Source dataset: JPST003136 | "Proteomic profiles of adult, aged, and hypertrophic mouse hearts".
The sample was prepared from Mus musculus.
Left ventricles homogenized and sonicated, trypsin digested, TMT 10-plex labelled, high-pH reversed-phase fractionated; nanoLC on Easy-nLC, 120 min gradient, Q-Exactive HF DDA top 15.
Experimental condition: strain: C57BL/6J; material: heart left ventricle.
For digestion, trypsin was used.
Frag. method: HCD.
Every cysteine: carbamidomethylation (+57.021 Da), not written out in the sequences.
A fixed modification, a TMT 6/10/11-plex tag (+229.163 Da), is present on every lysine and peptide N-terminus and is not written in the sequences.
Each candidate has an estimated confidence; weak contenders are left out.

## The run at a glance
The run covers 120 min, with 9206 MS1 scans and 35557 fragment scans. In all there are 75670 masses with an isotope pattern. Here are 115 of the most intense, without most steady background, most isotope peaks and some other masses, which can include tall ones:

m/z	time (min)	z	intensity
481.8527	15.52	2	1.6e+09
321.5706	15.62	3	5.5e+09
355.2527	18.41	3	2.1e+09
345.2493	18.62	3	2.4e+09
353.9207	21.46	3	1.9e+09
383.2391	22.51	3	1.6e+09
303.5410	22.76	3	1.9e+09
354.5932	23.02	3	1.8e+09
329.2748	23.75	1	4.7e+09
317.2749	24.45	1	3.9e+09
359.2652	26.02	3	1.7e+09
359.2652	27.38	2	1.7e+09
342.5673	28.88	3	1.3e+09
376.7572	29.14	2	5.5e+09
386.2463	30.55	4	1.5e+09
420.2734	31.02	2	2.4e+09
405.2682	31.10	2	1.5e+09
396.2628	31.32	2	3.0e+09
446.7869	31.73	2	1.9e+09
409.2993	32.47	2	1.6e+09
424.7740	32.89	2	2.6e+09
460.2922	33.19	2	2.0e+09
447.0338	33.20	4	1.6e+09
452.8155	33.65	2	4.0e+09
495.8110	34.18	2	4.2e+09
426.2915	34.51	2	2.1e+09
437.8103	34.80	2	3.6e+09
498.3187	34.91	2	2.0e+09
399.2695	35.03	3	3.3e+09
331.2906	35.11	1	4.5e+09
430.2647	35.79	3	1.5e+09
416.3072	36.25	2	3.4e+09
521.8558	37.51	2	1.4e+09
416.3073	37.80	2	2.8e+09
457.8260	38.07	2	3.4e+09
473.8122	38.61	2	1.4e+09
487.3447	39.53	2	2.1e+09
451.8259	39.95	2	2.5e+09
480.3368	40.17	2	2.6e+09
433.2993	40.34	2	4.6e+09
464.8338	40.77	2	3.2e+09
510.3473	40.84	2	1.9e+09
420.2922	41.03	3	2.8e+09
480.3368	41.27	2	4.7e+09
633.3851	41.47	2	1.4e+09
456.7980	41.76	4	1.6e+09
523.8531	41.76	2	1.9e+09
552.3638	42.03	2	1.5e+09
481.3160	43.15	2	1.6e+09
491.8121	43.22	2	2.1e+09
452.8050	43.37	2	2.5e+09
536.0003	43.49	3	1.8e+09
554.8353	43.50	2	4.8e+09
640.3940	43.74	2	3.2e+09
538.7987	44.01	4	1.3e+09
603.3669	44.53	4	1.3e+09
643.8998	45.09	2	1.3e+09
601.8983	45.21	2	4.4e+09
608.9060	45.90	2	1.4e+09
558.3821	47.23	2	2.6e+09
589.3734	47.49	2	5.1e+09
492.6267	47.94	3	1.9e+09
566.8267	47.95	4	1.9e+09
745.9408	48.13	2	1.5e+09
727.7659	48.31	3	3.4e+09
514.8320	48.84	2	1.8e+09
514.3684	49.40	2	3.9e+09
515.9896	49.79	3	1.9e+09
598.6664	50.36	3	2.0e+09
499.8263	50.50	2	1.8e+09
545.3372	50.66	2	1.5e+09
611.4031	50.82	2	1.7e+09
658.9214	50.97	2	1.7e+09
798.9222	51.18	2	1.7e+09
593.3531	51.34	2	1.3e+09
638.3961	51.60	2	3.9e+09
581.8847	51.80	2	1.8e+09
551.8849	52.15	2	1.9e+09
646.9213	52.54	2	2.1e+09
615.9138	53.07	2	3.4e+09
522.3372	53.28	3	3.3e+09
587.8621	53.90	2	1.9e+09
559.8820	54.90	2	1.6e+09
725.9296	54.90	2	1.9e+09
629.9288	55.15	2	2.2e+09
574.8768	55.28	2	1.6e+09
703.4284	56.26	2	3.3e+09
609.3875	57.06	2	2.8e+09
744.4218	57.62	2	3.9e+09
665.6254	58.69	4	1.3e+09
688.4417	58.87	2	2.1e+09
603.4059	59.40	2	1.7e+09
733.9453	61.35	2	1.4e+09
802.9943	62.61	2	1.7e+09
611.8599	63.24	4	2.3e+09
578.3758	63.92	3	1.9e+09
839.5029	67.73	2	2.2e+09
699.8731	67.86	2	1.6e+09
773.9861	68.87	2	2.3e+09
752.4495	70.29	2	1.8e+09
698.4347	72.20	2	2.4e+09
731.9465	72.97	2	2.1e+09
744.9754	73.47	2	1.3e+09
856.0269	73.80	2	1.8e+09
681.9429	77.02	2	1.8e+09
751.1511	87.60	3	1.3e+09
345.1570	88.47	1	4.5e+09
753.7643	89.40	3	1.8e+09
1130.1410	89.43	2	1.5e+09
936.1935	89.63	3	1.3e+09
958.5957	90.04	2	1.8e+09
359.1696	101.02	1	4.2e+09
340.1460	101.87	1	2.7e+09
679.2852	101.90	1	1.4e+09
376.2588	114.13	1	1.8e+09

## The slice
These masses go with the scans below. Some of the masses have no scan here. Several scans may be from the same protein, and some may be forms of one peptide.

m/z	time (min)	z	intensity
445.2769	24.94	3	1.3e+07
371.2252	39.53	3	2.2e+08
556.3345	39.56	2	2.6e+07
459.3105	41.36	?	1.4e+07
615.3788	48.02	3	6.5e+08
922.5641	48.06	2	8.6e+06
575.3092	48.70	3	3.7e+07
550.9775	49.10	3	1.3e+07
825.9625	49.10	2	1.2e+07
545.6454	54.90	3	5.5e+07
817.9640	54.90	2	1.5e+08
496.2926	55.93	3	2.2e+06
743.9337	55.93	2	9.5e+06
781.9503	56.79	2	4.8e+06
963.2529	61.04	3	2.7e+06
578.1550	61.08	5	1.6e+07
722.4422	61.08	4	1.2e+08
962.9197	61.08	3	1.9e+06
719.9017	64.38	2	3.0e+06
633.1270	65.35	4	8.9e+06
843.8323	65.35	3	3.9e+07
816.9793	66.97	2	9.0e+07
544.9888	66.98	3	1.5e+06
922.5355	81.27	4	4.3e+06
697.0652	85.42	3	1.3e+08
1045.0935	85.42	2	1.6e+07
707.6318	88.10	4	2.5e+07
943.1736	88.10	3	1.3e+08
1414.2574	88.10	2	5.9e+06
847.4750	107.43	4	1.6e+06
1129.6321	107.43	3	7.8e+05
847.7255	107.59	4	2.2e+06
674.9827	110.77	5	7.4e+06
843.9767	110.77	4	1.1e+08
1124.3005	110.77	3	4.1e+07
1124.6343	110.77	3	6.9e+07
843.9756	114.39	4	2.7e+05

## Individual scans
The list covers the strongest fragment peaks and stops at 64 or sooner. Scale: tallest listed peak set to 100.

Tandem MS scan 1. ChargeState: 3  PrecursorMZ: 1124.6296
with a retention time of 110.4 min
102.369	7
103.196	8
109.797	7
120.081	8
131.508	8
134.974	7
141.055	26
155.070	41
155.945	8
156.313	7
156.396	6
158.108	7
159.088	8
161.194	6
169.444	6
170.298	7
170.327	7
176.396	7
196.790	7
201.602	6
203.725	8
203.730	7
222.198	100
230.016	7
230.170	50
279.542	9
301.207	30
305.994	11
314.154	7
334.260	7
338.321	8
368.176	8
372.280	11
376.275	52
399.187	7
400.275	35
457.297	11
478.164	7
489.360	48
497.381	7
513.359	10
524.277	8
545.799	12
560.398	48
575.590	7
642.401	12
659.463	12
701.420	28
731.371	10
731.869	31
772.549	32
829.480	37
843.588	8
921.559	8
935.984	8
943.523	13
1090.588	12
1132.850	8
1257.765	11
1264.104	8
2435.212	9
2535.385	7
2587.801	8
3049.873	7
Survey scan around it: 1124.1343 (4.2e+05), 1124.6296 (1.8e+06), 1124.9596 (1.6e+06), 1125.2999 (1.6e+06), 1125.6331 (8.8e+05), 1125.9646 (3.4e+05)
Matched peaks:
376.275,y1+
489.360,y2+
560.398,y3+
659.463,y4+
772.549,y5+
843.588,y6+
1257.765,y10+
400.275,b2+
457.297,b3+
701.420,b5+
829.480,b6+
943.523,b7+
1090.588,b8+
372.280,a2+
120.081,Imm-F
230.170,whole tag
Shortlist:
1. VAGMLQNFEGN[+0.9840]AVAAIAGGLVDAEALVALK | uncertain
2. VAGMLQNFEGNAVAAIAGGLVDAEALVALK selected as M+1 | uncertain
The extra dalton could be deamidation or an isotope peak.
Protein: NADH-ubiquinone oxidoreductase 75 kDa subunit, mitochondrial (Ndufs1, Q91VD9)

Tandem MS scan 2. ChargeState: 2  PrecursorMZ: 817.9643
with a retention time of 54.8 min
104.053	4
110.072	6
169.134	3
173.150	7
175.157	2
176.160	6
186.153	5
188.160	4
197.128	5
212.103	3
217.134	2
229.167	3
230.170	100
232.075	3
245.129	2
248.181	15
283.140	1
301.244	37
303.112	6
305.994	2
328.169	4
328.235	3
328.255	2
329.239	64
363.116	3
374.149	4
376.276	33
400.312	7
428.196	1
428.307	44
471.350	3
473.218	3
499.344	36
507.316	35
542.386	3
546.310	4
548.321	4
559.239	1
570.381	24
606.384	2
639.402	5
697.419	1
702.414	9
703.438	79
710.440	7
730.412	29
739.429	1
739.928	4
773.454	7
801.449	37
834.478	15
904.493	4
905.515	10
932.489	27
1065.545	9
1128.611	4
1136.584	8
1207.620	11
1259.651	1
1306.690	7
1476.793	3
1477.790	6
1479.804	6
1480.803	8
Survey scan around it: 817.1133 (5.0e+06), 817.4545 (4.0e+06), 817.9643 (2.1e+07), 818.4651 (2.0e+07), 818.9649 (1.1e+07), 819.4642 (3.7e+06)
Matched peaks:
376.276,y1+
507.316,y2+
606.384,y3+
703.438,y4+
834.478,y5+
905.515,y6+
1065.545,y7+
1136.584,y8+
1207.620,y9+
1306.690,y10+
329.239,b1+
428.307,b2+
499.344,b3+
570.381,b4+
730.412,b5+
801.449,b6+
932.489,b7+
1128.611,b9+
1259.651,b10+
301.244,a1+
400.312,a2+
471.350,a3+
542.386,a4+
702.414,a5+
773.454,a6+
904.493,a7+
169.134,internal PV-CO
197.128,internal PV
232.075,internal AC
303.112,internal AAC
328.169,internal MPV
363.116,internal CAM
374.149,internal AACA
104.053,Imm-M
230.170,whole tag
Shortlist:
1. VVAACAMPVMK | secure
Protein: NADH-ubiquinone oxidoreductase 75 kDa subunit, mitochondrial (Ndufs1, Q91VD9)

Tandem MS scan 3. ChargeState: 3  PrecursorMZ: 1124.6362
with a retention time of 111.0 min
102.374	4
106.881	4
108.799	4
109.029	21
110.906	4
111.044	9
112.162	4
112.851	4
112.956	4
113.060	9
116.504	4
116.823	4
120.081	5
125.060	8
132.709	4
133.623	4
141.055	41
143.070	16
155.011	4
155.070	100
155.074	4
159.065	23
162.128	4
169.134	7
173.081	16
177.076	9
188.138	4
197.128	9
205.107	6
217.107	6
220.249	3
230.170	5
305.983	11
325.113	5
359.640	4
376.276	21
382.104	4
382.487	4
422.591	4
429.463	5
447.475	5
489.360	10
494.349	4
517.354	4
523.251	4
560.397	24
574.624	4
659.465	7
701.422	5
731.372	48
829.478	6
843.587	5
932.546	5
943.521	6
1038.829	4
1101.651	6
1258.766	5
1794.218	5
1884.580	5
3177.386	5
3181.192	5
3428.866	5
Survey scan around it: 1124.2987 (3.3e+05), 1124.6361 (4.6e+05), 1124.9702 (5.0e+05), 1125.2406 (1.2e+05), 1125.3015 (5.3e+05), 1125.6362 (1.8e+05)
Matched peaks:
376.276,y1+
489.360,y2+
560.397,y3+
659.465,y4+
843.587,y6+
701.422,b5+
829.478,b6+
943.521,b7+
120.081,Imm-F
230.170,whole tag
Shortlist:
1. VAGMLQNFEGNAVAAIAGGLVDAEALVALK selected as M+1 | probable
Protein: NADH-ubiquinone oxidoreductase 75 kDa subunit, mitochondrial (Ndufs1, Q91VD9)

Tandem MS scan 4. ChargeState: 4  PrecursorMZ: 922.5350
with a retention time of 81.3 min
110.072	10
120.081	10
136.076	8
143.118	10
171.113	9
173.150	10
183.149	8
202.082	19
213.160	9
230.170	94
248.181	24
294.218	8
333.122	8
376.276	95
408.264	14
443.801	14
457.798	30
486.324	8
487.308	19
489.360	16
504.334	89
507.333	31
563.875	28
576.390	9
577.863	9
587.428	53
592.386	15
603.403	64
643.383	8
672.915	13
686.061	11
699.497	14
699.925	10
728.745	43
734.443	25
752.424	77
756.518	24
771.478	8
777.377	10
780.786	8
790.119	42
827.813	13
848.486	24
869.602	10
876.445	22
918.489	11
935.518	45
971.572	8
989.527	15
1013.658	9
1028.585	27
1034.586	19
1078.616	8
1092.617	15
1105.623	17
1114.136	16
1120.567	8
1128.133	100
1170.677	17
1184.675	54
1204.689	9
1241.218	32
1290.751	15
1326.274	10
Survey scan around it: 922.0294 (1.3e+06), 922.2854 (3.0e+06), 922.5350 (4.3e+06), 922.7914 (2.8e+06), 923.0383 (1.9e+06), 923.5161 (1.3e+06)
Matched peaks:
376.276,y1+
504.334,y2+
603.403,y3+
734.443,y4+
848.486,y5+
935.518,y6+
1034.586,y7+
1105.623,y8+
1204.689,y9+
587.428,b1+
294.218,b1++
408.264,b3++
457.798,b4++
1013.658,b5+
507.333,b5++
563.875,b6++
592.386,b7++
771.478,b11++
1028.585,b15++
686.061,b15+++
1092.617,b17++
728.745,b17+++
1128.133,b18++
752.424,b18+++
1184.675,b19++
790.119,b19+++
1241.218,b20++
827.813,b20+++
1290.751,b21++
1326.274,b22++
486.324,y2-H2O+
487.308,y2-NH3+
918.489,y6-NH3+
143.118,internal LG-CO
171.113,internal LG
202.082,internal SN
213.160,internal VL
333.122,internal SNM
230.170,whole tag
Shortlist:
1. KPMVVLGSSALQRDDGAAILVAVSNMVQK selected as M+2 | secure
Protein: NADH-ubiquinone oxidoreductase 75 kDa subunit, mitochondrial (Ndufs1, Q91VD9)

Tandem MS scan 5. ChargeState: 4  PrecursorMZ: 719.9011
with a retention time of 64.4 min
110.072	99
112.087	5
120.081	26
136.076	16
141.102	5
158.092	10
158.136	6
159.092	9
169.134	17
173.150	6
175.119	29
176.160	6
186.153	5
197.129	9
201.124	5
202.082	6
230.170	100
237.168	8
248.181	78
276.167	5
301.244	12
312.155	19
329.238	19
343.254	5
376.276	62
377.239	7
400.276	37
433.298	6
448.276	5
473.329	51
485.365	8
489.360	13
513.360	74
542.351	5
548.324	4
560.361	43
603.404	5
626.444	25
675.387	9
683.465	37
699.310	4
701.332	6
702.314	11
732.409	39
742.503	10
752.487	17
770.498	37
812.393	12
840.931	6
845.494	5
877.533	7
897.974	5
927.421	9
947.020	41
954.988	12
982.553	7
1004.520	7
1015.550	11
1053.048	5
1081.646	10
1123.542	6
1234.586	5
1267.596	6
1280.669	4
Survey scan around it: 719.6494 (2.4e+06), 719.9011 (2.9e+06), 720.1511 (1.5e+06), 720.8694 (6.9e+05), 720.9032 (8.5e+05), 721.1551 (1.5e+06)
Matched peaks:
376.276,y1+
473.329,y2+
237.168,y2++
560.361,y3+
675.387,y4+
732.409,y5+
845.494,y6+
982.553,y7+
840.931,y12++
954.988,y14++
1004.520,y15++
1053.048,y16++
329.238,b1+
400.276,b2+
513.360,b3+
626.444,b4+
683.465,b5+
770.498,b6+
1081.646,b9+
947.020,b15++
1015.550,b16++
542.351,y3-H2O+
752.487,b6-H2O+
301.244,a1+
485.365,a3+
742.503,a6+
169.134,internal PV-CO
197.129,internal PV
312.155,internal PVD
110.072,Imm-H
112.087,Imm-R-NH3
136.076,Imm-Y
230.170,whole tag
Shortlist:
1. VALIGSPVDLTYRYDHLGDSPK selected as M+2 | secure
Protein: NADH-ubiquinone oxidoreductase 75 kDa subunit, mitochondrial (Ndufs1, Q91VD9)

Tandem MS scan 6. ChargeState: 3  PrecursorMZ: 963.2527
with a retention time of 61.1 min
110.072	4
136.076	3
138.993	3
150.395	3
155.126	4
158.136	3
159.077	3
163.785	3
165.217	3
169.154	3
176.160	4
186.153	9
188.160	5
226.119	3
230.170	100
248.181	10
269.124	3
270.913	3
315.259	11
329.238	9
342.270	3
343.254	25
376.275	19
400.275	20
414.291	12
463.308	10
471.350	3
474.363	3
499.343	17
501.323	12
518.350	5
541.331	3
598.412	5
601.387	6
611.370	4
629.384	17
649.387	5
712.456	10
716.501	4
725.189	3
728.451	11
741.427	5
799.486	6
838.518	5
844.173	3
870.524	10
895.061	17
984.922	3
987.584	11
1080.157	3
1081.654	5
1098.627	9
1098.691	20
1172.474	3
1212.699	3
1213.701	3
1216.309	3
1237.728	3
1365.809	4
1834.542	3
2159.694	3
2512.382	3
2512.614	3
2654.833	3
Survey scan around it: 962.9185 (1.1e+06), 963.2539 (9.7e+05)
Matched peaks:
376.275,y1+
716.501,y4+
1098.691,y8+
838.518,y11++
895.061,y12++
1080.157,y16++
343.254,b1+
414.291,b2+
501.323,b3+
629.384,b4+
728.451,b5+
799.486,b6+
870.524,b7+
1098.627,b9+
1081.654,y8-NH3+
541.331,y8-NH3++
611.370,b4-H2O+
315.259,a1+
601.387,a4+
136.076,Imm-Y
230.170,whole tag
Shortlist:
1. IASQVAALDLGYKPGVEAIRK selected as M+1 | secure
Protein: NADH-ubiquinone oxidoreductase 75 kDa subunit, mitochondrial (Ndufs1, Q91VD9)

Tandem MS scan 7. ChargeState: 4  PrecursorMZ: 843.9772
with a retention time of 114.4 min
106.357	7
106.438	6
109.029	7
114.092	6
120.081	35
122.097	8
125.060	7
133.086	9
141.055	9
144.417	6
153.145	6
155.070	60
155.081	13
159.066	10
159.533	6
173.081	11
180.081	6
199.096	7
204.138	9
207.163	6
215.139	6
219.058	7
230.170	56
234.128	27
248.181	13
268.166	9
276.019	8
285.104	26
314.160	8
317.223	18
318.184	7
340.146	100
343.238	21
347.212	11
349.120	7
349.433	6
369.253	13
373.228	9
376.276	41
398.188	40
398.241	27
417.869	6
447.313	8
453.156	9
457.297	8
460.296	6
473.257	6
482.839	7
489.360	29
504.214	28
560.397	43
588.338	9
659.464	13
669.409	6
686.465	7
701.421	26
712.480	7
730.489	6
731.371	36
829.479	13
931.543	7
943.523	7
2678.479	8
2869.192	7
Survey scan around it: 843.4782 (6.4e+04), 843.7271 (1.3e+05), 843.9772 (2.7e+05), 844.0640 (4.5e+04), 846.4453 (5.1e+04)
Matched peaks:
376.276,y1+
489.360,y2+
560.397,y3+
659.464,y4+
457.297,b3+
588.338,b4+
701.421,b5+
829.479,b6+
943.523,b7+
120.081,Imm-F
230.170,whole tag
Shortlist:
1. VAGMLQNFEGNAVAAIAGGLVDAEALVALK selected as M+2 | probable
Protein: NADH-ubiquinone oxidoreductase 75 kDa subunit, mitochondrial (Ndufs1, Q91VD9)

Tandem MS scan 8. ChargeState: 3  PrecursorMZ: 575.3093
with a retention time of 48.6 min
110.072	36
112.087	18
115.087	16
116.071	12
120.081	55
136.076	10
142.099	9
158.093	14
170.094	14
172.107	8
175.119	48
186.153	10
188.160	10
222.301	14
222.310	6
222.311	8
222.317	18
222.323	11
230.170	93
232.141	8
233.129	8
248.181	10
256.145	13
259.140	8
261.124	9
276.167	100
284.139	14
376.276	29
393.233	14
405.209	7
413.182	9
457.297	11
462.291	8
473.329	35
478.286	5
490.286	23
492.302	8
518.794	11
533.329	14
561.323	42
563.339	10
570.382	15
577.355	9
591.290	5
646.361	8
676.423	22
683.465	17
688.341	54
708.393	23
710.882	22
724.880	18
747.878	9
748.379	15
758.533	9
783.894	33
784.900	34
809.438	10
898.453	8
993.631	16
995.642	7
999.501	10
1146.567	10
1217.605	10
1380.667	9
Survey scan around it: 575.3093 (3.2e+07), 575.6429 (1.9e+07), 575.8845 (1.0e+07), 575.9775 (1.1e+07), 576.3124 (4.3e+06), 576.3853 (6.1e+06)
Matched peaks:
175.119,y1+
276.167,y2+
405.209,y3+
591.290,y4+
688.341,y5+
490.286,b2+
561.323,b3+
708.393,b4+
809.438,b5+
518.794,b7++
724.880,b10++
158.093,y1-NH3+
259.140,y2-NH3+
898.453,y7-NH3+
999.501,y8-NH3+
1146.567,y9-NH3+
1217.605,y10-NH3+
1380.667,y11-NH3+
462.291,a2+
533.329,a3+
256.145,internal PW-CO
284.139,internal PW
413.182,internal PWE
112.087,Imm-R-NH3
120.081,Imm-F
136.076,Imm-Y
230.170,whole tag
Shortlist:
1. PYAFTARPWETR | secure
Protein: NADH-ubiquinone oxidoreductase 75 kDa subunit, mitochondrial (Ndufs1, Q91VD9)

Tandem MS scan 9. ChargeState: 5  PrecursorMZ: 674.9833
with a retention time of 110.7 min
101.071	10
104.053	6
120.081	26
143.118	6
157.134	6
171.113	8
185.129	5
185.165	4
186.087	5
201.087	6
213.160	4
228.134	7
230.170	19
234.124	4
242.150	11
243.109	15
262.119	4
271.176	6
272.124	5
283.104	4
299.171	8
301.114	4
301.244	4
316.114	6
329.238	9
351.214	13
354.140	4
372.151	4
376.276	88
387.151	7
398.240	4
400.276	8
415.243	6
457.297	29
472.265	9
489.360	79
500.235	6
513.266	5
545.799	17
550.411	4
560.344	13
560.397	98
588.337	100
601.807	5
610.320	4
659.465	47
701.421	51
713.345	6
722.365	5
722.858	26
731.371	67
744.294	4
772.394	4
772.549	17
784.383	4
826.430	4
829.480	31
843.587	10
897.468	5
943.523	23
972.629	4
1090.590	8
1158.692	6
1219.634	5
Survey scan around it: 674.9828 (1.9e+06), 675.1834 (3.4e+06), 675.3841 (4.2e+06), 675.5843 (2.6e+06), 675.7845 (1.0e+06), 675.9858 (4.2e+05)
Matched peaks:
376.276,y1+
489.360,y2+
560.397,y3+
659.465,y4+
772.549,y5+
843.587,y6+
972.629,y7+
1158.692,y9+
329.238,b1+
400.276,b2+
457.297,b3+
588.337,b4+
701.421,b5+
829.480,b6+
943.523,b7+
1090.590,b8+
1219.634,b9+
301.244,a1+
560.344,a4+
143.118,internal AV-CO
157.134,internal AI-CO
171.113,internal AV
185.129,internal AI
185.165,internal LV-CO
186.087,internal NA
201.087,internal AE
213.160,internal LV
228.134,internal GGL
234.124,internal NF-CO
242.150,internal LQ
243.109,internal QN
262.119,internal NF
272.124,internal AEA
283.104,internal EGN-H2O
299.171,internal IAGG
301.114,internal EGN
316.114,internal DAE
372.151,internal EGNA
387.151,internal DAEA
101.071,Imm-Q
104.053,Imm-M
120.081,Imm-F
230.170,whole tag
Shortlist:
1. VAGMLQNFEGNAVAAIAGGLVDAEALVALK | secure
Protein: NADH-ubiquinone oxidoreductase 75 kDa subunit, mitochondrial (Ndufs1, Q91VD9)

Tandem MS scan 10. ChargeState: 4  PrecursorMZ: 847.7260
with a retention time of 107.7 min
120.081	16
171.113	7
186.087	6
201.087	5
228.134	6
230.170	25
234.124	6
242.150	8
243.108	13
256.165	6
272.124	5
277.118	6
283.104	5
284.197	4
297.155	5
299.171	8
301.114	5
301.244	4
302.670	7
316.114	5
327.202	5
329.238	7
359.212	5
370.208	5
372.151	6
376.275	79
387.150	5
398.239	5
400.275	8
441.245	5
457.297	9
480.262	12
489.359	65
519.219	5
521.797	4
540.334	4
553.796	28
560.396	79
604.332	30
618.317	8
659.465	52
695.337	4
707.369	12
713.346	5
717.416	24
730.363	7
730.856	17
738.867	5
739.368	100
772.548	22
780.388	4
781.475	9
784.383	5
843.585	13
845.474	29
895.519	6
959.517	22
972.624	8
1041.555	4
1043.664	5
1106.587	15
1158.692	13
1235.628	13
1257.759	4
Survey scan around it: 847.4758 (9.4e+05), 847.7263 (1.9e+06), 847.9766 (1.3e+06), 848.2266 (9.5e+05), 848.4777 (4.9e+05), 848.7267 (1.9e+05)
Matched peaks:
376.275,y1+
489.359,y2+
560.396,y3+
659.465,y4+
772.548,y5+
843.585,y6+
972.624,y7+
1043.664,y8+
1158.692,y9+
1257.759,y10+
329.238,b1+
400.275,b2+
457.297,b3+
604.332,b4+
717.416,b5+
845.474,b6+
959.517,b7+
1106.587,b8+
1235.628,b9+
540.334,b4-CH4SO+
781.475,b6-CH4SO+
895.519,b7-CH4SO+
301.244,a1+
171.113,internal AV
186.087,internal NA
201.087,internal AE
228.134,internal GGL
242.150,internal LQ
243.108,internal QN
256.165,internal AAI
272.124,internal AEA
277.118,internal FE
283.104,internal EGN-H2O
284.197,internal ALV
299.171,internal IAGG
301.114,internal EGN
316.114,internal DAE
327.202,internal AAIA
372.151,internal EGNA
387.150,internal DAEA
519.219,internal QNFE
120.081,Imm-F
230.170,whole tag
Shortlist:
1. VAGM[+15.9949]LQNFEGNAVAAIAGGLVDAEALVALK selected as M+1 | secure
Protein: NADH-ubiquinone oxidoreductase 75 kDa subunit, mitochondrial (Ndufs1, Q91VD9)

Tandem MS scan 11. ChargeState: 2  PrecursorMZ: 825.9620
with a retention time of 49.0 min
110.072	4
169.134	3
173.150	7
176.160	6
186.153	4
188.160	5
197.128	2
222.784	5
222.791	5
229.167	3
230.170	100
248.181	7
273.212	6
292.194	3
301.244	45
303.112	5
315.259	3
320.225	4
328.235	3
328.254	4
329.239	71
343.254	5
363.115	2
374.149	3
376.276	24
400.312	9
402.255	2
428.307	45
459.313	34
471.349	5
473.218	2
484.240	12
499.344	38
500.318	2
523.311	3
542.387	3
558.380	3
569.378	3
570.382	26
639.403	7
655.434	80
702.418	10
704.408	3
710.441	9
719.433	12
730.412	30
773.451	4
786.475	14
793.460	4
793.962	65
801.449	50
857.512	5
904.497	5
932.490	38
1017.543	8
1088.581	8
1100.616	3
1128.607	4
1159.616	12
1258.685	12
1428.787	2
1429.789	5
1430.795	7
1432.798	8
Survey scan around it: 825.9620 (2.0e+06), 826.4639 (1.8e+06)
Compared with scan 2, the neutral mass is about 16.00 Da heavier. Shared peaks include scan 2's b2+, b3+, b4+, b5+, b6+, b7+, b9+ and y1+. Shifted by that mass: that scan's y2+ to 523.311, y4+ to 719.433.
Matched peaks:
376.276,y1+
523.311,y2+
719.433,y4+
329.239,b1+
428.307,b2+
499.344,b3+
570.382,b4+
730.412,b5+
801.449,b6+
932.490,b7+
1128.607,b9+
459.313,y2-CH4SO+
558.380,y3-CH4SO+
655.434,y4-CH4SO+
786.475,y5-CH4SO+
857.512,y6-CH4SO+
1017.543,y7-CH4SO+
1088.581,y8-CH4SO+
1159.616,y9-CH4SO+
1258.685,y10-CH4SO+
301.244,a1+
400.312,a2+
471.349,a3+
542.387,a4+
702.418,a5+
773.451,a6+
904.497,a7+
1100.616,a9+
793.962,p-CH4SO++
169.134,internal PV-CO
197.128,internal PV
303.112,internal AAC
363.115,internal CAM
374.149,internal AACA
230.170,whole tag
Shortlist:
1. VVAACAMPVM[+15.9949]K | secure
Protein: NADH-ubiquinone oxidoreductase 75 kDa subunit, mitochondrial (Ndufs1, Q91VD9)

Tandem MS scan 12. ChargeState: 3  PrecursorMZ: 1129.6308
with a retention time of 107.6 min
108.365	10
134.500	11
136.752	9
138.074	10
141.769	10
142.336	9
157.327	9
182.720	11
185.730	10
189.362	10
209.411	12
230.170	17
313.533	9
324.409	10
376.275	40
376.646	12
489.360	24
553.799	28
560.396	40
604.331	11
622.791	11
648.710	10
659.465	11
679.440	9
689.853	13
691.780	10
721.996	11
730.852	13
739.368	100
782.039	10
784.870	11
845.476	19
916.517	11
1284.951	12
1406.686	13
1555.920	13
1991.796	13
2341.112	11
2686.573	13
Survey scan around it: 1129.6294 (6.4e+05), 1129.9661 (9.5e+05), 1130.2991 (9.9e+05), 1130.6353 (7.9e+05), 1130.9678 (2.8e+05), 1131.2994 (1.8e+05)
Compared with scan 9, the neutral mass is about 15.99 Da heavier. Shared peaks include scan 9's y1+, y2+, y3+ and y4+. Shifted by that mass: scan 9's b4+ to 604.331, b6+ to 845.476.
Matched peaks:
376.275,y1+
489.360,y2+
560.396,y3+
659.465,y4+
1555.920,y14+
604.331,b4+
845.476,b6+
1406.686,b11+
230.170,whole tag
Shortlist:
1. VAGM[+15.9949]LQNFEGNAVAAIAGGLVDAEALVALK | probable
Protein: NADH-ubiquinone oxidoreductase 75 kDa subunit, mitochondrial (Ndufs1, Q91VD9)

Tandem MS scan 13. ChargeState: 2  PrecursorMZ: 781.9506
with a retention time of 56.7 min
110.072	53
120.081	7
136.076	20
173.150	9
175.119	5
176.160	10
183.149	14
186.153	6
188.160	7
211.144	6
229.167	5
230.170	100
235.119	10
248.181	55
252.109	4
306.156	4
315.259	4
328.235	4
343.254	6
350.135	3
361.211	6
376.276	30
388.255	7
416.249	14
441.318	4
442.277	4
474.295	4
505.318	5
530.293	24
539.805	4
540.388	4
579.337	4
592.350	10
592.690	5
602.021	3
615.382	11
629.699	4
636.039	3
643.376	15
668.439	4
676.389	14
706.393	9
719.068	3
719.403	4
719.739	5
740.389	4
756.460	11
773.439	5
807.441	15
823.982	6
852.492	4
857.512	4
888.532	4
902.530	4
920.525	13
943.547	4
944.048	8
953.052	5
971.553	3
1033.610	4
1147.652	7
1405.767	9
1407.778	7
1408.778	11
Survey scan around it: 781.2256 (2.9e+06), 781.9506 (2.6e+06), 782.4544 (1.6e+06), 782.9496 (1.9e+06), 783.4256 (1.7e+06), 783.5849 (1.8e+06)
Matched peaks:
376.276,y1+
505.318,y2+
592.350,y3+
706.393,y4+
807.441,y5+
920.525,y6+
1033.610,y7+
1147.652,y8+
416.249,b1+
530.293,b2+
643.376,b3+
756.460,b4+
857.512,b5+
971.553,b6+
388.255,a1+
615.382,a3+
773.439,p-NH3++
230.170,whole tag
Shortlist:
1. WNILTNSEK | secure
Protein: NADH-ubiquinone oxidoreductase 75 kDa subunit, mitochondrial (Ndufs1, Q91VD9)

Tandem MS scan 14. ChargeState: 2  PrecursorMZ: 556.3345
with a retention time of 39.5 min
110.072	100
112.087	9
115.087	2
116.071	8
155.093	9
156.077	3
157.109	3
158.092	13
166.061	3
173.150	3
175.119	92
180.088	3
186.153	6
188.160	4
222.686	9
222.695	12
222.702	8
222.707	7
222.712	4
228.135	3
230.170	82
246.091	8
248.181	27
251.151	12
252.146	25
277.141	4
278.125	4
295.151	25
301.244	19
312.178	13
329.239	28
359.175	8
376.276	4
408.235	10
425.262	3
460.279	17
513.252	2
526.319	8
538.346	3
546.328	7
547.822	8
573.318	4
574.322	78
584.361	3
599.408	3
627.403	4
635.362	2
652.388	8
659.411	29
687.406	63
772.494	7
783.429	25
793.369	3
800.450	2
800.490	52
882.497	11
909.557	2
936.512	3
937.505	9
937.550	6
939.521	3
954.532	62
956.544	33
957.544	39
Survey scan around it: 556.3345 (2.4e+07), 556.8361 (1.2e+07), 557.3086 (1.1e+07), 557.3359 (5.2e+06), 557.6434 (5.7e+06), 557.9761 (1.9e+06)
Matched peaks:
175.119,y1+
312.178,y2+
425.262,y3+
538.346,y4+
652.388,y5+
783.429,y6+
329.239,b1+
460.279,b2+
574.322,b3+
687.406,b4+
800.490,b5+
937.550,b6+
157.109,y1-H2O+
158.092,y1-NH3+
295.151,y2-NH3+
408.235,y3-NH3+
635.362,y5-NH3+
301.244,a1+
546.328,a3+
659.411,a4+
772.494,a5+
909.557,a6+
547.822,p-NH3++
228.135,internal NI
246.091,internal MN
251.151,internal LH
359.175,internal MNI
110.072,Imm-H
112.087,Imm-R-NH3
230.170,whole tag
Shortlist:
1. VMNILHR | secure
Protein: NADH-ubiquinone oxidoreductase 75 kDa subunit, mitochondrial (Ndufs1, Q91VD9)

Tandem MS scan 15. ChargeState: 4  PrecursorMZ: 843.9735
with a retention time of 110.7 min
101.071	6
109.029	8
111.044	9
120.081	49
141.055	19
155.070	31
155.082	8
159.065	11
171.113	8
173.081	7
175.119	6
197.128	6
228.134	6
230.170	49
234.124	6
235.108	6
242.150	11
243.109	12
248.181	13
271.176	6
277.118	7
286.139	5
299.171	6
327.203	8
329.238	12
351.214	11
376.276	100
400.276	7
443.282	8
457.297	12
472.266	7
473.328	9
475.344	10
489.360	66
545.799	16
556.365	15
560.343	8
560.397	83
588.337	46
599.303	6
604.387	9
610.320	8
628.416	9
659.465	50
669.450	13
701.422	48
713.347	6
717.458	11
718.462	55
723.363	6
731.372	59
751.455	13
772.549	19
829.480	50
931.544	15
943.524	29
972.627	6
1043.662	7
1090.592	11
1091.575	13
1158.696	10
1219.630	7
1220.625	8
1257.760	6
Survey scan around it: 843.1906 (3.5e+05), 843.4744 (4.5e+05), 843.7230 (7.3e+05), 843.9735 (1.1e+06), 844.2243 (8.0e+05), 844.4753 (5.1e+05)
Matched peaks:
376.276,y1+
489.360,y2+
560.397,y3+
659.465,y4+
772.549,y5+
972.627,y7+
1043.662,y8+
1158.696,y9+
1257.760,y10+
329.238,b1+
400.276,b2+
457.297,b3+
588.337,b4+
701.422,b5+
829.480,b6+
943.524,b7+
1090.592,b8+
1219.630,b9+
560.343,a4+
171.113,internal AV
228.134,internal GGL
242.150,internal LQ
243.109,internal QN
277.118,internal FE
286.139,internal VDA
299.171,internal IAGG
327.203,internal AAIA
101.071,Imm-Q
120.081,Imm-F
230.170,whole tag
1220.625,b9+ iso1
Shortlist:
1. VAGMLQNFEGNAVAAIAGGLVDAEALVALK selected as M+2 | probable
2. VAGMLQNFEGN[+0.9840]AVAAIAGGLVDAEALVALK selected as M+1 | outside chance
The extra dalton could be deamidation or an isotope peak.
Protein: NADH-ubiquinone oxidoreductase 75 kDa subunit, mitochondrial (Ndufs1, Q91VD9)

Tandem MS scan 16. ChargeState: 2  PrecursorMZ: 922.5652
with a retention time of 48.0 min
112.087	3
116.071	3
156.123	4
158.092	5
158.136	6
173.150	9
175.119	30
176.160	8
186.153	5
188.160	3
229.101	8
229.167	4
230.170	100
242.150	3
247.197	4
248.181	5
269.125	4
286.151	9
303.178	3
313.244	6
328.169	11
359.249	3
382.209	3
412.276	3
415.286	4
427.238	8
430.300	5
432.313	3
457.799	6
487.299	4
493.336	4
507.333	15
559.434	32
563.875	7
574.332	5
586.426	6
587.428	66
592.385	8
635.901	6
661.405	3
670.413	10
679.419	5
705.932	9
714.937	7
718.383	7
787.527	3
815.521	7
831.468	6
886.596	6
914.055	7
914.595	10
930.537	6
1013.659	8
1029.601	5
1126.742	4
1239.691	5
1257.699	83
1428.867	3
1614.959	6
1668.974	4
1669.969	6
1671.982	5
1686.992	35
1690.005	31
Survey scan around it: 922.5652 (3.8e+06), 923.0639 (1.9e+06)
Matched peaks:
175.119,y1+
303.178,y2+
487.299,y4+
574.332,y5+
718.383,y7+
831.468,y8+
930.537,y9+
1029.601,y10+
1257.699,y12+
587.428,b1+
815.521,b3+
914.595,b4+
1013.659,b5+
1126.742,b6+
563.875,b6++
592.385,b7++
635.901,b8++
679.419,b9++
1428.867,b10+
714.937,b10++
158.092,y1-NH3+
286.151,y2-NH3+
1239.691,y12-H2O+
670.413,b9-H2O++
705.932,b10-H2O++
559.434,a1+
787.527,a3+
886.596,a4+
914.055,p-NH3++
229.101,internal PM
242.150,internal LQ
328.169,internal PMV
427.238,internal PMVV
112.087,Imm-R-NH3
230.170,whole tag
Shortlist:
1. KPMVVLGSSALQR | secure
Protein: NADH-ubiquinone oxidoreductase 75 kDa subunit, mitochondrial (Ndufs1, Q91VD9)

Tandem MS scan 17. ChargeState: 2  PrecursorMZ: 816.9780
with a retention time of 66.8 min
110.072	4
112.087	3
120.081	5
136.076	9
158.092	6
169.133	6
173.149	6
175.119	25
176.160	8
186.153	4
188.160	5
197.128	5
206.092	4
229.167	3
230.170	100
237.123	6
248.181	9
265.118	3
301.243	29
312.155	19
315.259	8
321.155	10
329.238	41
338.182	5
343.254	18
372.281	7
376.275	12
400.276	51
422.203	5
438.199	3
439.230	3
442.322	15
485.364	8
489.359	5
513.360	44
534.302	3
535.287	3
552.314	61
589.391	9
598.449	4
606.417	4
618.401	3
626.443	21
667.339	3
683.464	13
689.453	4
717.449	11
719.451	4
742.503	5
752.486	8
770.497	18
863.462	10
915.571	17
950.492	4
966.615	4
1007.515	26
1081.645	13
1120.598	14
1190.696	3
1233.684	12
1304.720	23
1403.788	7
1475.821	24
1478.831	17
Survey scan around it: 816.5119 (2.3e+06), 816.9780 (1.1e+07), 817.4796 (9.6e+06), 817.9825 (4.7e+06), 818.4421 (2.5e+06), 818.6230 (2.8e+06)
Matched peaks:
175.119,y1+
338.182,y2+
439.230,y3+
552.314,y4+
667.339,y5+
863.462,y7+
950.492,y8+
1007.515,y9+
1120.598,y10+
1233.684,y11+
1304.720,y12+
329.238,b1+
400.276,b2+
513.360,b3+
626.443,b4+
683.464,b5+
770.497,b6+
966.615,b8+
1081.645,b9+
158.092,y1-NH3+
321.155,y2-NH3+
422.203,y3-NH3+
534.302,y4-H2O+
535.287,y4-NH3+
752.486,b6-H2O+
301.243,a1+
372.281,a2+
485.364,a3+
598.449,a4+
742.503,a6+
169.133,internal PV-CO
197.128,internal PV
237.123,internal TY-CO
265.118,internal TY
312.155,internal PVD
112.087,Imm-R-NH3
136.076,Imm-Y
230.170,whole tag
Shortlist:
1. VALIGSPVDLTYR | secure
Protein: NADH-ubiquinone oxidoreductase 75 kDa subunit, mitochondrial (Ndufs1, Q91VD9)

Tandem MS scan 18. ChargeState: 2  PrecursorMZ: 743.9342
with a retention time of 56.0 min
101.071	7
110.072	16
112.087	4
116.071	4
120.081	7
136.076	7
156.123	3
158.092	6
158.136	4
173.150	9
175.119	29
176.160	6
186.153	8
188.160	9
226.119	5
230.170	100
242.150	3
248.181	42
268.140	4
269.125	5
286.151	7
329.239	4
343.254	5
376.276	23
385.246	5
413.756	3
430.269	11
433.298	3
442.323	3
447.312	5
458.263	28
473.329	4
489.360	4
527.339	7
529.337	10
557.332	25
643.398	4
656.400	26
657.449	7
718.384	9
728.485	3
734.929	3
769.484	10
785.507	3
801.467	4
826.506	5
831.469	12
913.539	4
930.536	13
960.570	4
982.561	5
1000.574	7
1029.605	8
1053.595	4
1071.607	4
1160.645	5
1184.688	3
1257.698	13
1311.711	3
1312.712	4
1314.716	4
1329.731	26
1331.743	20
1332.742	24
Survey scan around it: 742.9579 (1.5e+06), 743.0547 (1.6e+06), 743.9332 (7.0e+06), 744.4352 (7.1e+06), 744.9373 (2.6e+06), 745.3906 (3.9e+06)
Against scan 16, the neutral mass is about 357.26 Da lighter. Shared peaks include scan 16's y1+, y7+, y8+, y9+ and y10+. Moved by the same mass: scan 16's b3+ to 458.263 (b2+ here), b4+ to 557.332 (b3+ here), b5+ to 656.400 (b4+ here), b6+ to 769.484 (b5+ here), b10+ to 1071.607 (b9+ here).
Matched peaks:
175.119,y1+
718.384,y7+
831.469,y8+
930.536,y9+
1029.605,y10+
1160.645,y11+
458.263,b2+
557.332,b3+
656.400,b4+
769.484,b5+
826.506,b6+
913.539,b7+
1000.574,b8+
1071.607,b9+
1184.688,b10+
158.092,y1-NH3+
286.151,y2-NH3+
982.561,b8-H2O+
1053.595,b9-H2O+
430.269,a2+
529.337,a3+
734.929,p-H2O++
101.071,Imm-Q
112.087,Imm-R-NH3
230.170,whole tag
Shortlist:
1. PMVVLGSSALQR | secure
Protein: NADH-ubiquinone oxidoreductase 75 kDa subunit, mitochondrial (Ndufs1, Q91VD9)

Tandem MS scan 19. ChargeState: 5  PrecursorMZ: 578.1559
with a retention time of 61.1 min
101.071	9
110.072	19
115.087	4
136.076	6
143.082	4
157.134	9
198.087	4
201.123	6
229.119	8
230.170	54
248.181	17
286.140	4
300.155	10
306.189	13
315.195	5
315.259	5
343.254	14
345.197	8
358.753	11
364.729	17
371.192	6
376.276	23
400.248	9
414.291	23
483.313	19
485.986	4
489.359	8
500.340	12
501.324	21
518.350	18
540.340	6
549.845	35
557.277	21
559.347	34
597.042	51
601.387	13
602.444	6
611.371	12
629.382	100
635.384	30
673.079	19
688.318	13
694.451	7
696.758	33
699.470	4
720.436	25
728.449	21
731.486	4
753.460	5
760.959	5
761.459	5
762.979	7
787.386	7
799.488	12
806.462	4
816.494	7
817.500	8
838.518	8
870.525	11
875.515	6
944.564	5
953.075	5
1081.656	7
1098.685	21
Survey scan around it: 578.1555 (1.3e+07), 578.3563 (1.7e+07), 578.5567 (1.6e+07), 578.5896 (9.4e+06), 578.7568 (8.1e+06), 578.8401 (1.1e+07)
Matched peaks:
376.276,y1+
358.753,y4++
1098.685,y8+
549.845,y8++
485.986,y9+++
540.340,y10+++
838.518,y11++
559.347,y11+++
597.042,y12+++
635.384,y13+++
673.079,y14+++
696.758,y15+++
720.436,y16+++
753.460,y17+++
343.254,b1+
414.291,b2+
501.324,b3+
629.382,b4+
728.449,b5+
799.488,b6+
870.525,b7+
699.470,y4-NH3+
1081.656,y8-NH3+
483.313,b3-H2O+
611.371,b4-H2O+
315.259,a1+
601.387,a4+
115.087,internal AA-CO
143.082,internal AA
201.123,internal LD-CO
229.119,internal LD
286.140,internal DLG
300.155,internal ALD
371.192,internal AALD
101.071,Imm-Q
136.076,Imm-Y
230.170,whole tag
Shortlist:
1. IASQVAALDLGYKPGVEAIRK | secure
Protein: NADH-ubiquinone oxidoreductase 75 kDa subunit, mitochondrial (Ndufs1, Q91VD9)

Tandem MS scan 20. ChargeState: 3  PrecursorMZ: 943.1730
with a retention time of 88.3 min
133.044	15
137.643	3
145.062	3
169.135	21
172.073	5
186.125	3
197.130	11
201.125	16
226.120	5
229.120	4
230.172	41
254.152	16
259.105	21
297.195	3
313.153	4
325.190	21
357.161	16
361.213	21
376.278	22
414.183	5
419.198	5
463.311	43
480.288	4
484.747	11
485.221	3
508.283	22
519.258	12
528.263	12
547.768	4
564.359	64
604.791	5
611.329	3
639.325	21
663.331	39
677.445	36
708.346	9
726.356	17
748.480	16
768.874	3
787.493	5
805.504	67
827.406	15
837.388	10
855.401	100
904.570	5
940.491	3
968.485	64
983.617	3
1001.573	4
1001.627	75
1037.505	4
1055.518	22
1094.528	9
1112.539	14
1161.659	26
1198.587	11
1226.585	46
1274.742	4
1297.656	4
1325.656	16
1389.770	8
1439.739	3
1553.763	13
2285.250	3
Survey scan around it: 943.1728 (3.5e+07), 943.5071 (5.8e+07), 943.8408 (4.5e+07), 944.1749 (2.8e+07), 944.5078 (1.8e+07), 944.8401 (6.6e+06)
Matched peaks:
376.278,y1+
463.311,y2+
564.359,y3+
677.445,y4+
748.480,y5+
805.504,y6+
904.570,y7+
1001.627,y8+
1161.659,y9+
1274.742,y10+
1389.770,y11+
361.213,b1+
508.283,b2+
639.325,b3+
726.356,b4+
855.401,b5+
968.485,b6+
1055.518,b7+
1112.539,b8+
1226.585,b9+
1325.656,b10+
1553.763,b12+
787.493,y6-H2O+
983.617,y8-H2O+
708.346,b4-H2O+
837.388,b5-H2O+
1037.505,b7-H2O+
1094.528,b8-H2O+
480.288,a2+
611.329,a3+
827.406,a5+
940.491,a6+
1198.587,a9+
1297.656,a10+
145.062,internal SG
169.135,internal PV-CO
172.073,internal GN
197.130,internal PV
201.125,internal LS
229.120,internal ID
254.152,internal PVG
259.105,internal SGN
325.190,internal PVGA
357.161,internal CPV
414.183,internal CPVG
133.044,Imm-C(cam)
230.172,whole tag
Shortlist:
1. MFMSELSGNVIDICPVGALTSK | probable
Protein: NADH-ubiquinone oxidoreductase 75 kDa subunit, mitochondrial (Ndufs1, Q91VD9)

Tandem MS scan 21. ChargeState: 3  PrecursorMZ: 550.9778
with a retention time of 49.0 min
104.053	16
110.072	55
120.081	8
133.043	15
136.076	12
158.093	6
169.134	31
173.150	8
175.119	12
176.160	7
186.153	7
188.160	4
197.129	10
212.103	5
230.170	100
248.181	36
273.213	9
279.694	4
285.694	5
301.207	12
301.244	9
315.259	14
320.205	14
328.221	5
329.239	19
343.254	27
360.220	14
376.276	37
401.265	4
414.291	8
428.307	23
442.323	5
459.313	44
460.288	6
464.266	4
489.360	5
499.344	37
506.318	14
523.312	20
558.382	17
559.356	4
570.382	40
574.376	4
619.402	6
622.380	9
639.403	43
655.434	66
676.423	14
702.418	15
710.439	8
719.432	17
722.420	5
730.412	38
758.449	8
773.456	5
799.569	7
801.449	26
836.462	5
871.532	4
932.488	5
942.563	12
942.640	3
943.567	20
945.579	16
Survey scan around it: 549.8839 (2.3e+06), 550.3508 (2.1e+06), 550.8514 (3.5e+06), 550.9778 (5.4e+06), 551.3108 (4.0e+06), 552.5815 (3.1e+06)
Same neutral mass as scan 11, at another charge and at about the same time. Recurring here: that scan's b3+, b4+, b5+, b6+, b7+, y1+, y2+ and y4+.
Matched peaks:
376.276,y1+
523.312,y2+
622.380,y3+
719.432,y4+
360.220,y4++
329.239,b1+
428.307,b2+
499.344,b3+
570.382,b4+
730.412,b5+
801.449,b6+
932.488,b7+
459.313,y2-CH4SO+
558.382,y3-CH4SO+
655.434,y4-CH4SO+
328.221,y4-CH4SO++
301.244,a1+
702.418,a5+
773.456,a6+
104.053,Imm-M
133.043,Imm-C(cam)
230.170,whole tag
Shortlist:
1. VVAACAMPVM[+15.9949]K | secure
Protein: NADH-ubiquinone oxidoreductase 75 kDa subunit, mitochondrial (Ndufs1, Q91VD9)

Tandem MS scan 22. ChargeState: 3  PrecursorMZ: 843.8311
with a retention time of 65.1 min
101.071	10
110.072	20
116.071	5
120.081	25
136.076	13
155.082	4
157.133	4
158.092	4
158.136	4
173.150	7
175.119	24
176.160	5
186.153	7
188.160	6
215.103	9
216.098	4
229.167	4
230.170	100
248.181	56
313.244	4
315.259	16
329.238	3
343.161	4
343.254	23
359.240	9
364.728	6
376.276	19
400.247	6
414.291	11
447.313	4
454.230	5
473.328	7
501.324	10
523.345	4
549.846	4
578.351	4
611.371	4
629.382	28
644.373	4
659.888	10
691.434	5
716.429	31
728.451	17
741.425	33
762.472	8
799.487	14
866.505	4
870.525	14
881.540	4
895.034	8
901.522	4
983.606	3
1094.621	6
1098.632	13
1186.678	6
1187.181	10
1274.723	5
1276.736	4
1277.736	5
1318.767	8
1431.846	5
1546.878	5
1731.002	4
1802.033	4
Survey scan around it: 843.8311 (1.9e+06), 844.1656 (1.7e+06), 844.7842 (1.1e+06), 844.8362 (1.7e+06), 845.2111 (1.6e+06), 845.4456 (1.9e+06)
Relative to scan 19, this peptide measures about 357.27 Da lighter. Recurring here: that scan's b1+, b2+, b3+, b4+, b5+, b6+ and b7+. Moved by the same mass, divided by the ion's charge: that scan's y8+ to 741.425 (y7+ here), y11++ to 659.888 (y10++ here).
Matched peaks:
175.119,y1+
359.240,y3+
644.373,y6+
741.425,y7+
549.846,y8++
1318.767,y10+
659.888,y10++
1431.846,y11+
716.429,y11++
1546.878,y12+
1731.002,y14+
1802.033,y15+
901.522,y15++
343.254,b1+
414.291,b2+
501.324,b3+
629.382,b4+
728.451,b5+
799.487,b6+
870.525,b7+
983.606,b8+
1098.632,b9+
895.034,b13++
158.092,y1-NH3+
611.371,b4-H2O+
315.259,a1+
473.328,a3+
155.082,internal PG
216.098,internal SQ
454.230,internal PGVEA
578.351,internal GYK
691.434,internal LGYK
101.071,Imm-Q
136.076,Imm-Y
230.170,whole tag
Shortlist:
1. IASQVAALDLGYKPGVEAIR | secure
Protein: NADH-ubiquinone oxidoreductase 75 kDa subunit, mitochondrial (Ndufs1, Q91VD9)

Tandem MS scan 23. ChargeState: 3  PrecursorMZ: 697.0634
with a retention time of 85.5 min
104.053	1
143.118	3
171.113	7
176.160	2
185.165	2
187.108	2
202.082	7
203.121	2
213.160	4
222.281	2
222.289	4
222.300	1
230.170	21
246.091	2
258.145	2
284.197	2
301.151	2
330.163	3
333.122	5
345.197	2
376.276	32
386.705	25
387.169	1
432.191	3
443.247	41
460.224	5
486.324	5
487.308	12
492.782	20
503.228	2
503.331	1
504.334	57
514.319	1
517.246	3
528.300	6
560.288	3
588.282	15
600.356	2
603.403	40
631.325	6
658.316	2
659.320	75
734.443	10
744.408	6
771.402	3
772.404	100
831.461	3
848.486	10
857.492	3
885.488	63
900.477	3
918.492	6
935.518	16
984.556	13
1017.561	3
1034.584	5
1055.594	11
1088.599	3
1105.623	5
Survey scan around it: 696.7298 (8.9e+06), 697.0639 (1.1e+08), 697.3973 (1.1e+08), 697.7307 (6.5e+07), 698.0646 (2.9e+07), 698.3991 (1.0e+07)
Matched peaks:
376.276,y1+
504.334,y2+
603.403,y3+
734.443,y4+
848.486,y5+
935.518,y6+
1034.584,y7+
1105.623,y8+
345.197,b1+
460.224,b2+
517.246,b3+
588.282,b4+
659.320,b5+
772.404,b6+
885.488,b7+
984.556,b8+
1055.594,b9+
486.324,y2-H2O+
487.308,y2-NH3+
831.461,y5-NH3+
918.492,y6-NH3+
1017.561,y7-NH3+
1088.599,y8-NH3+
560.288,a4+
631.325,a5+
744.408,a6+
857.492,a7+
143.118,internal VA-CO
171.113,internal VA
185.165,internal LV-CO
187.108,internal VS
202.082,internal SN
213.160,internal LV
246.091,internal NM
258.145,internal AVS
284.197,internal LVA
301.151,internal VSN
333.122,internal SNM
432.191,internal VSNM
104.053,Imm-M
230.170,whole tag
Shortlist:
1. DDGAAILVAVSNMVQK | secure
Protein: NADH-ubiquinone oxidoreductase 75 kDa subunit, mitochondrial (Ndufs1, Q91VD9)

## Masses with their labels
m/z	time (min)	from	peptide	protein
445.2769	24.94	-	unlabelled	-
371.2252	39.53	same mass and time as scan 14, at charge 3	VMNILHR	Ndufs1
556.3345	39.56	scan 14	VMNILHR	Ndufs1
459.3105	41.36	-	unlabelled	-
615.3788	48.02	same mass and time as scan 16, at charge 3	KPMVVLGSSALQR	Ndufs1
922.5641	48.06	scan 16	KPMVVLGSSALQR	Ndufs1
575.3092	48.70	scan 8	PYAFTARPWETR	Ndufs1
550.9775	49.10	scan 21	VVAACAMPVM[+15.9949]K	Ndufs1
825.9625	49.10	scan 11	VVAACAMPVM[+15.9949]K	Ndufs1
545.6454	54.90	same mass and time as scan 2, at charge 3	VVAACAMPVMK	Ndufs1
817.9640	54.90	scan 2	VVAACAMPVMK	Ndufs1
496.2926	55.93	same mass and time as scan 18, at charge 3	PMVVLGSSALQR	Ndufs1
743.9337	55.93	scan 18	PMVVLGSSALQR	Ndufs1
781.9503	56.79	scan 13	WNILTNSEK	Ndufs1
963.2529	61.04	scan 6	IASQVAALDLGYKPGVEAIRK selected as M+1	Ndufs1
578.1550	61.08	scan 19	IASQVAALDLGYKPGVEAIRK	Ndufs1
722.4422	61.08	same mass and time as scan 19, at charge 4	IASQVAALDLGYKPGVEAIRK	Ndufs1
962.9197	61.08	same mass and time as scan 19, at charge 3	IASQVAALDLGYKPGVEAIRK	Ndufs1
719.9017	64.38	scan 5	VALIGSPVDLTYRYDHLGDSPK selected as M+2	Ndufs1
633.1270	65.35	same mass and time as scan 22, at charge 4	IASQVAALDLGYKPGVEAIR	Ndufs1
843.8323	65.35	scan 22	IASQVAALDLGYKPGVEAIR	Ndufs1
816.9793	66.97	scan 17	VALIGSPVDLTYR	Ndufs1
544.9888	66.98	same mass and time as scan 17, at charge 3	VALIGSPVDLTYR	Ndufs1
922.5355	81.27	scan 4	KPMVVLGSSALQRDDGAAILVAVSNMVQK selected as M+2	Ndufs1
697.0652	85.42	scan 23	DDGAAILVAVSNMVQK	Ndufs1
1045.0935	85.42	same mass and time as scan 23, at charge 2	DDGAAILVAVSNMVQK	Ndufs1
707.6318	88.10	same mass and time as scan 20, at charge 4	MFMSELSGNVIDICPVGALTSK	Ndufs1
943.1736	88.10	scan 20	MFMSELSGNVIDICPVGALTSK	Ndufs1
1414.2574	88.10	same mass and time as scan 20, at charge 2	MFMSELSGNVIDICPVGALTSK	Ndufs1
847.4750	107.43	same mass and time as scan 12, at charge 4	VAGM[+15.9949]LQNFEGNAVAAIAGGLVDAEALVALK	Ndufs1
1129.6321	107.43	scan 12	VAGM[+15.9949]LQNFEGNAVAAIAGGLVDAEALVALK	Ndufs1
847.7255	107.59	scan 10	VAGM[+15.9949]LQNFEGNAVAAIAGGLVDAEALVALK selected as M+1	Ndufs1
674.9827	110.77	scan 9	VAGMLQNFEGNAVAAIAGGLVDAEALVALK	Ndufs1
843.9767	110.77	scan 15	VAGMLQNFEGNAVAAIAGGLVDAEALVALK selected as M+2	Ndufs1
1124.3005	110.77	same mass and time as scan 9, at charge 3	VAGMLQNFEGNAVAAIAGGLVDAEALVALK	Ndufs1
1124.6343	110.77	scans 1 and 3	VAGMLQNFEGNAVAAIAGGLVDAEALVALK selected as M+1	Ndufs1
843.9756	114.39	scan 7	VAGMLQNFEGNAVAAIAGGLVDAEALVALK selected as M+2	Ndufs1

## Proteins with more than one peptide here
- Scans 1, 2, 3, 4, 5, 6, 7, 8, 9, 10, 11, 12, 13, 14, 15, 16, 17, 18, 19, 20, 21, 22 and 23: 14 peptides of NADH-ubiquinone oxidoreductase 75 kDa subunit, mitochondrial (Ndufs1, Q91VD9). These scans cover residues 88-98, 100-108, 213-246, 326-355, 429-450, 471-499 and 512-539 of its 727 residues.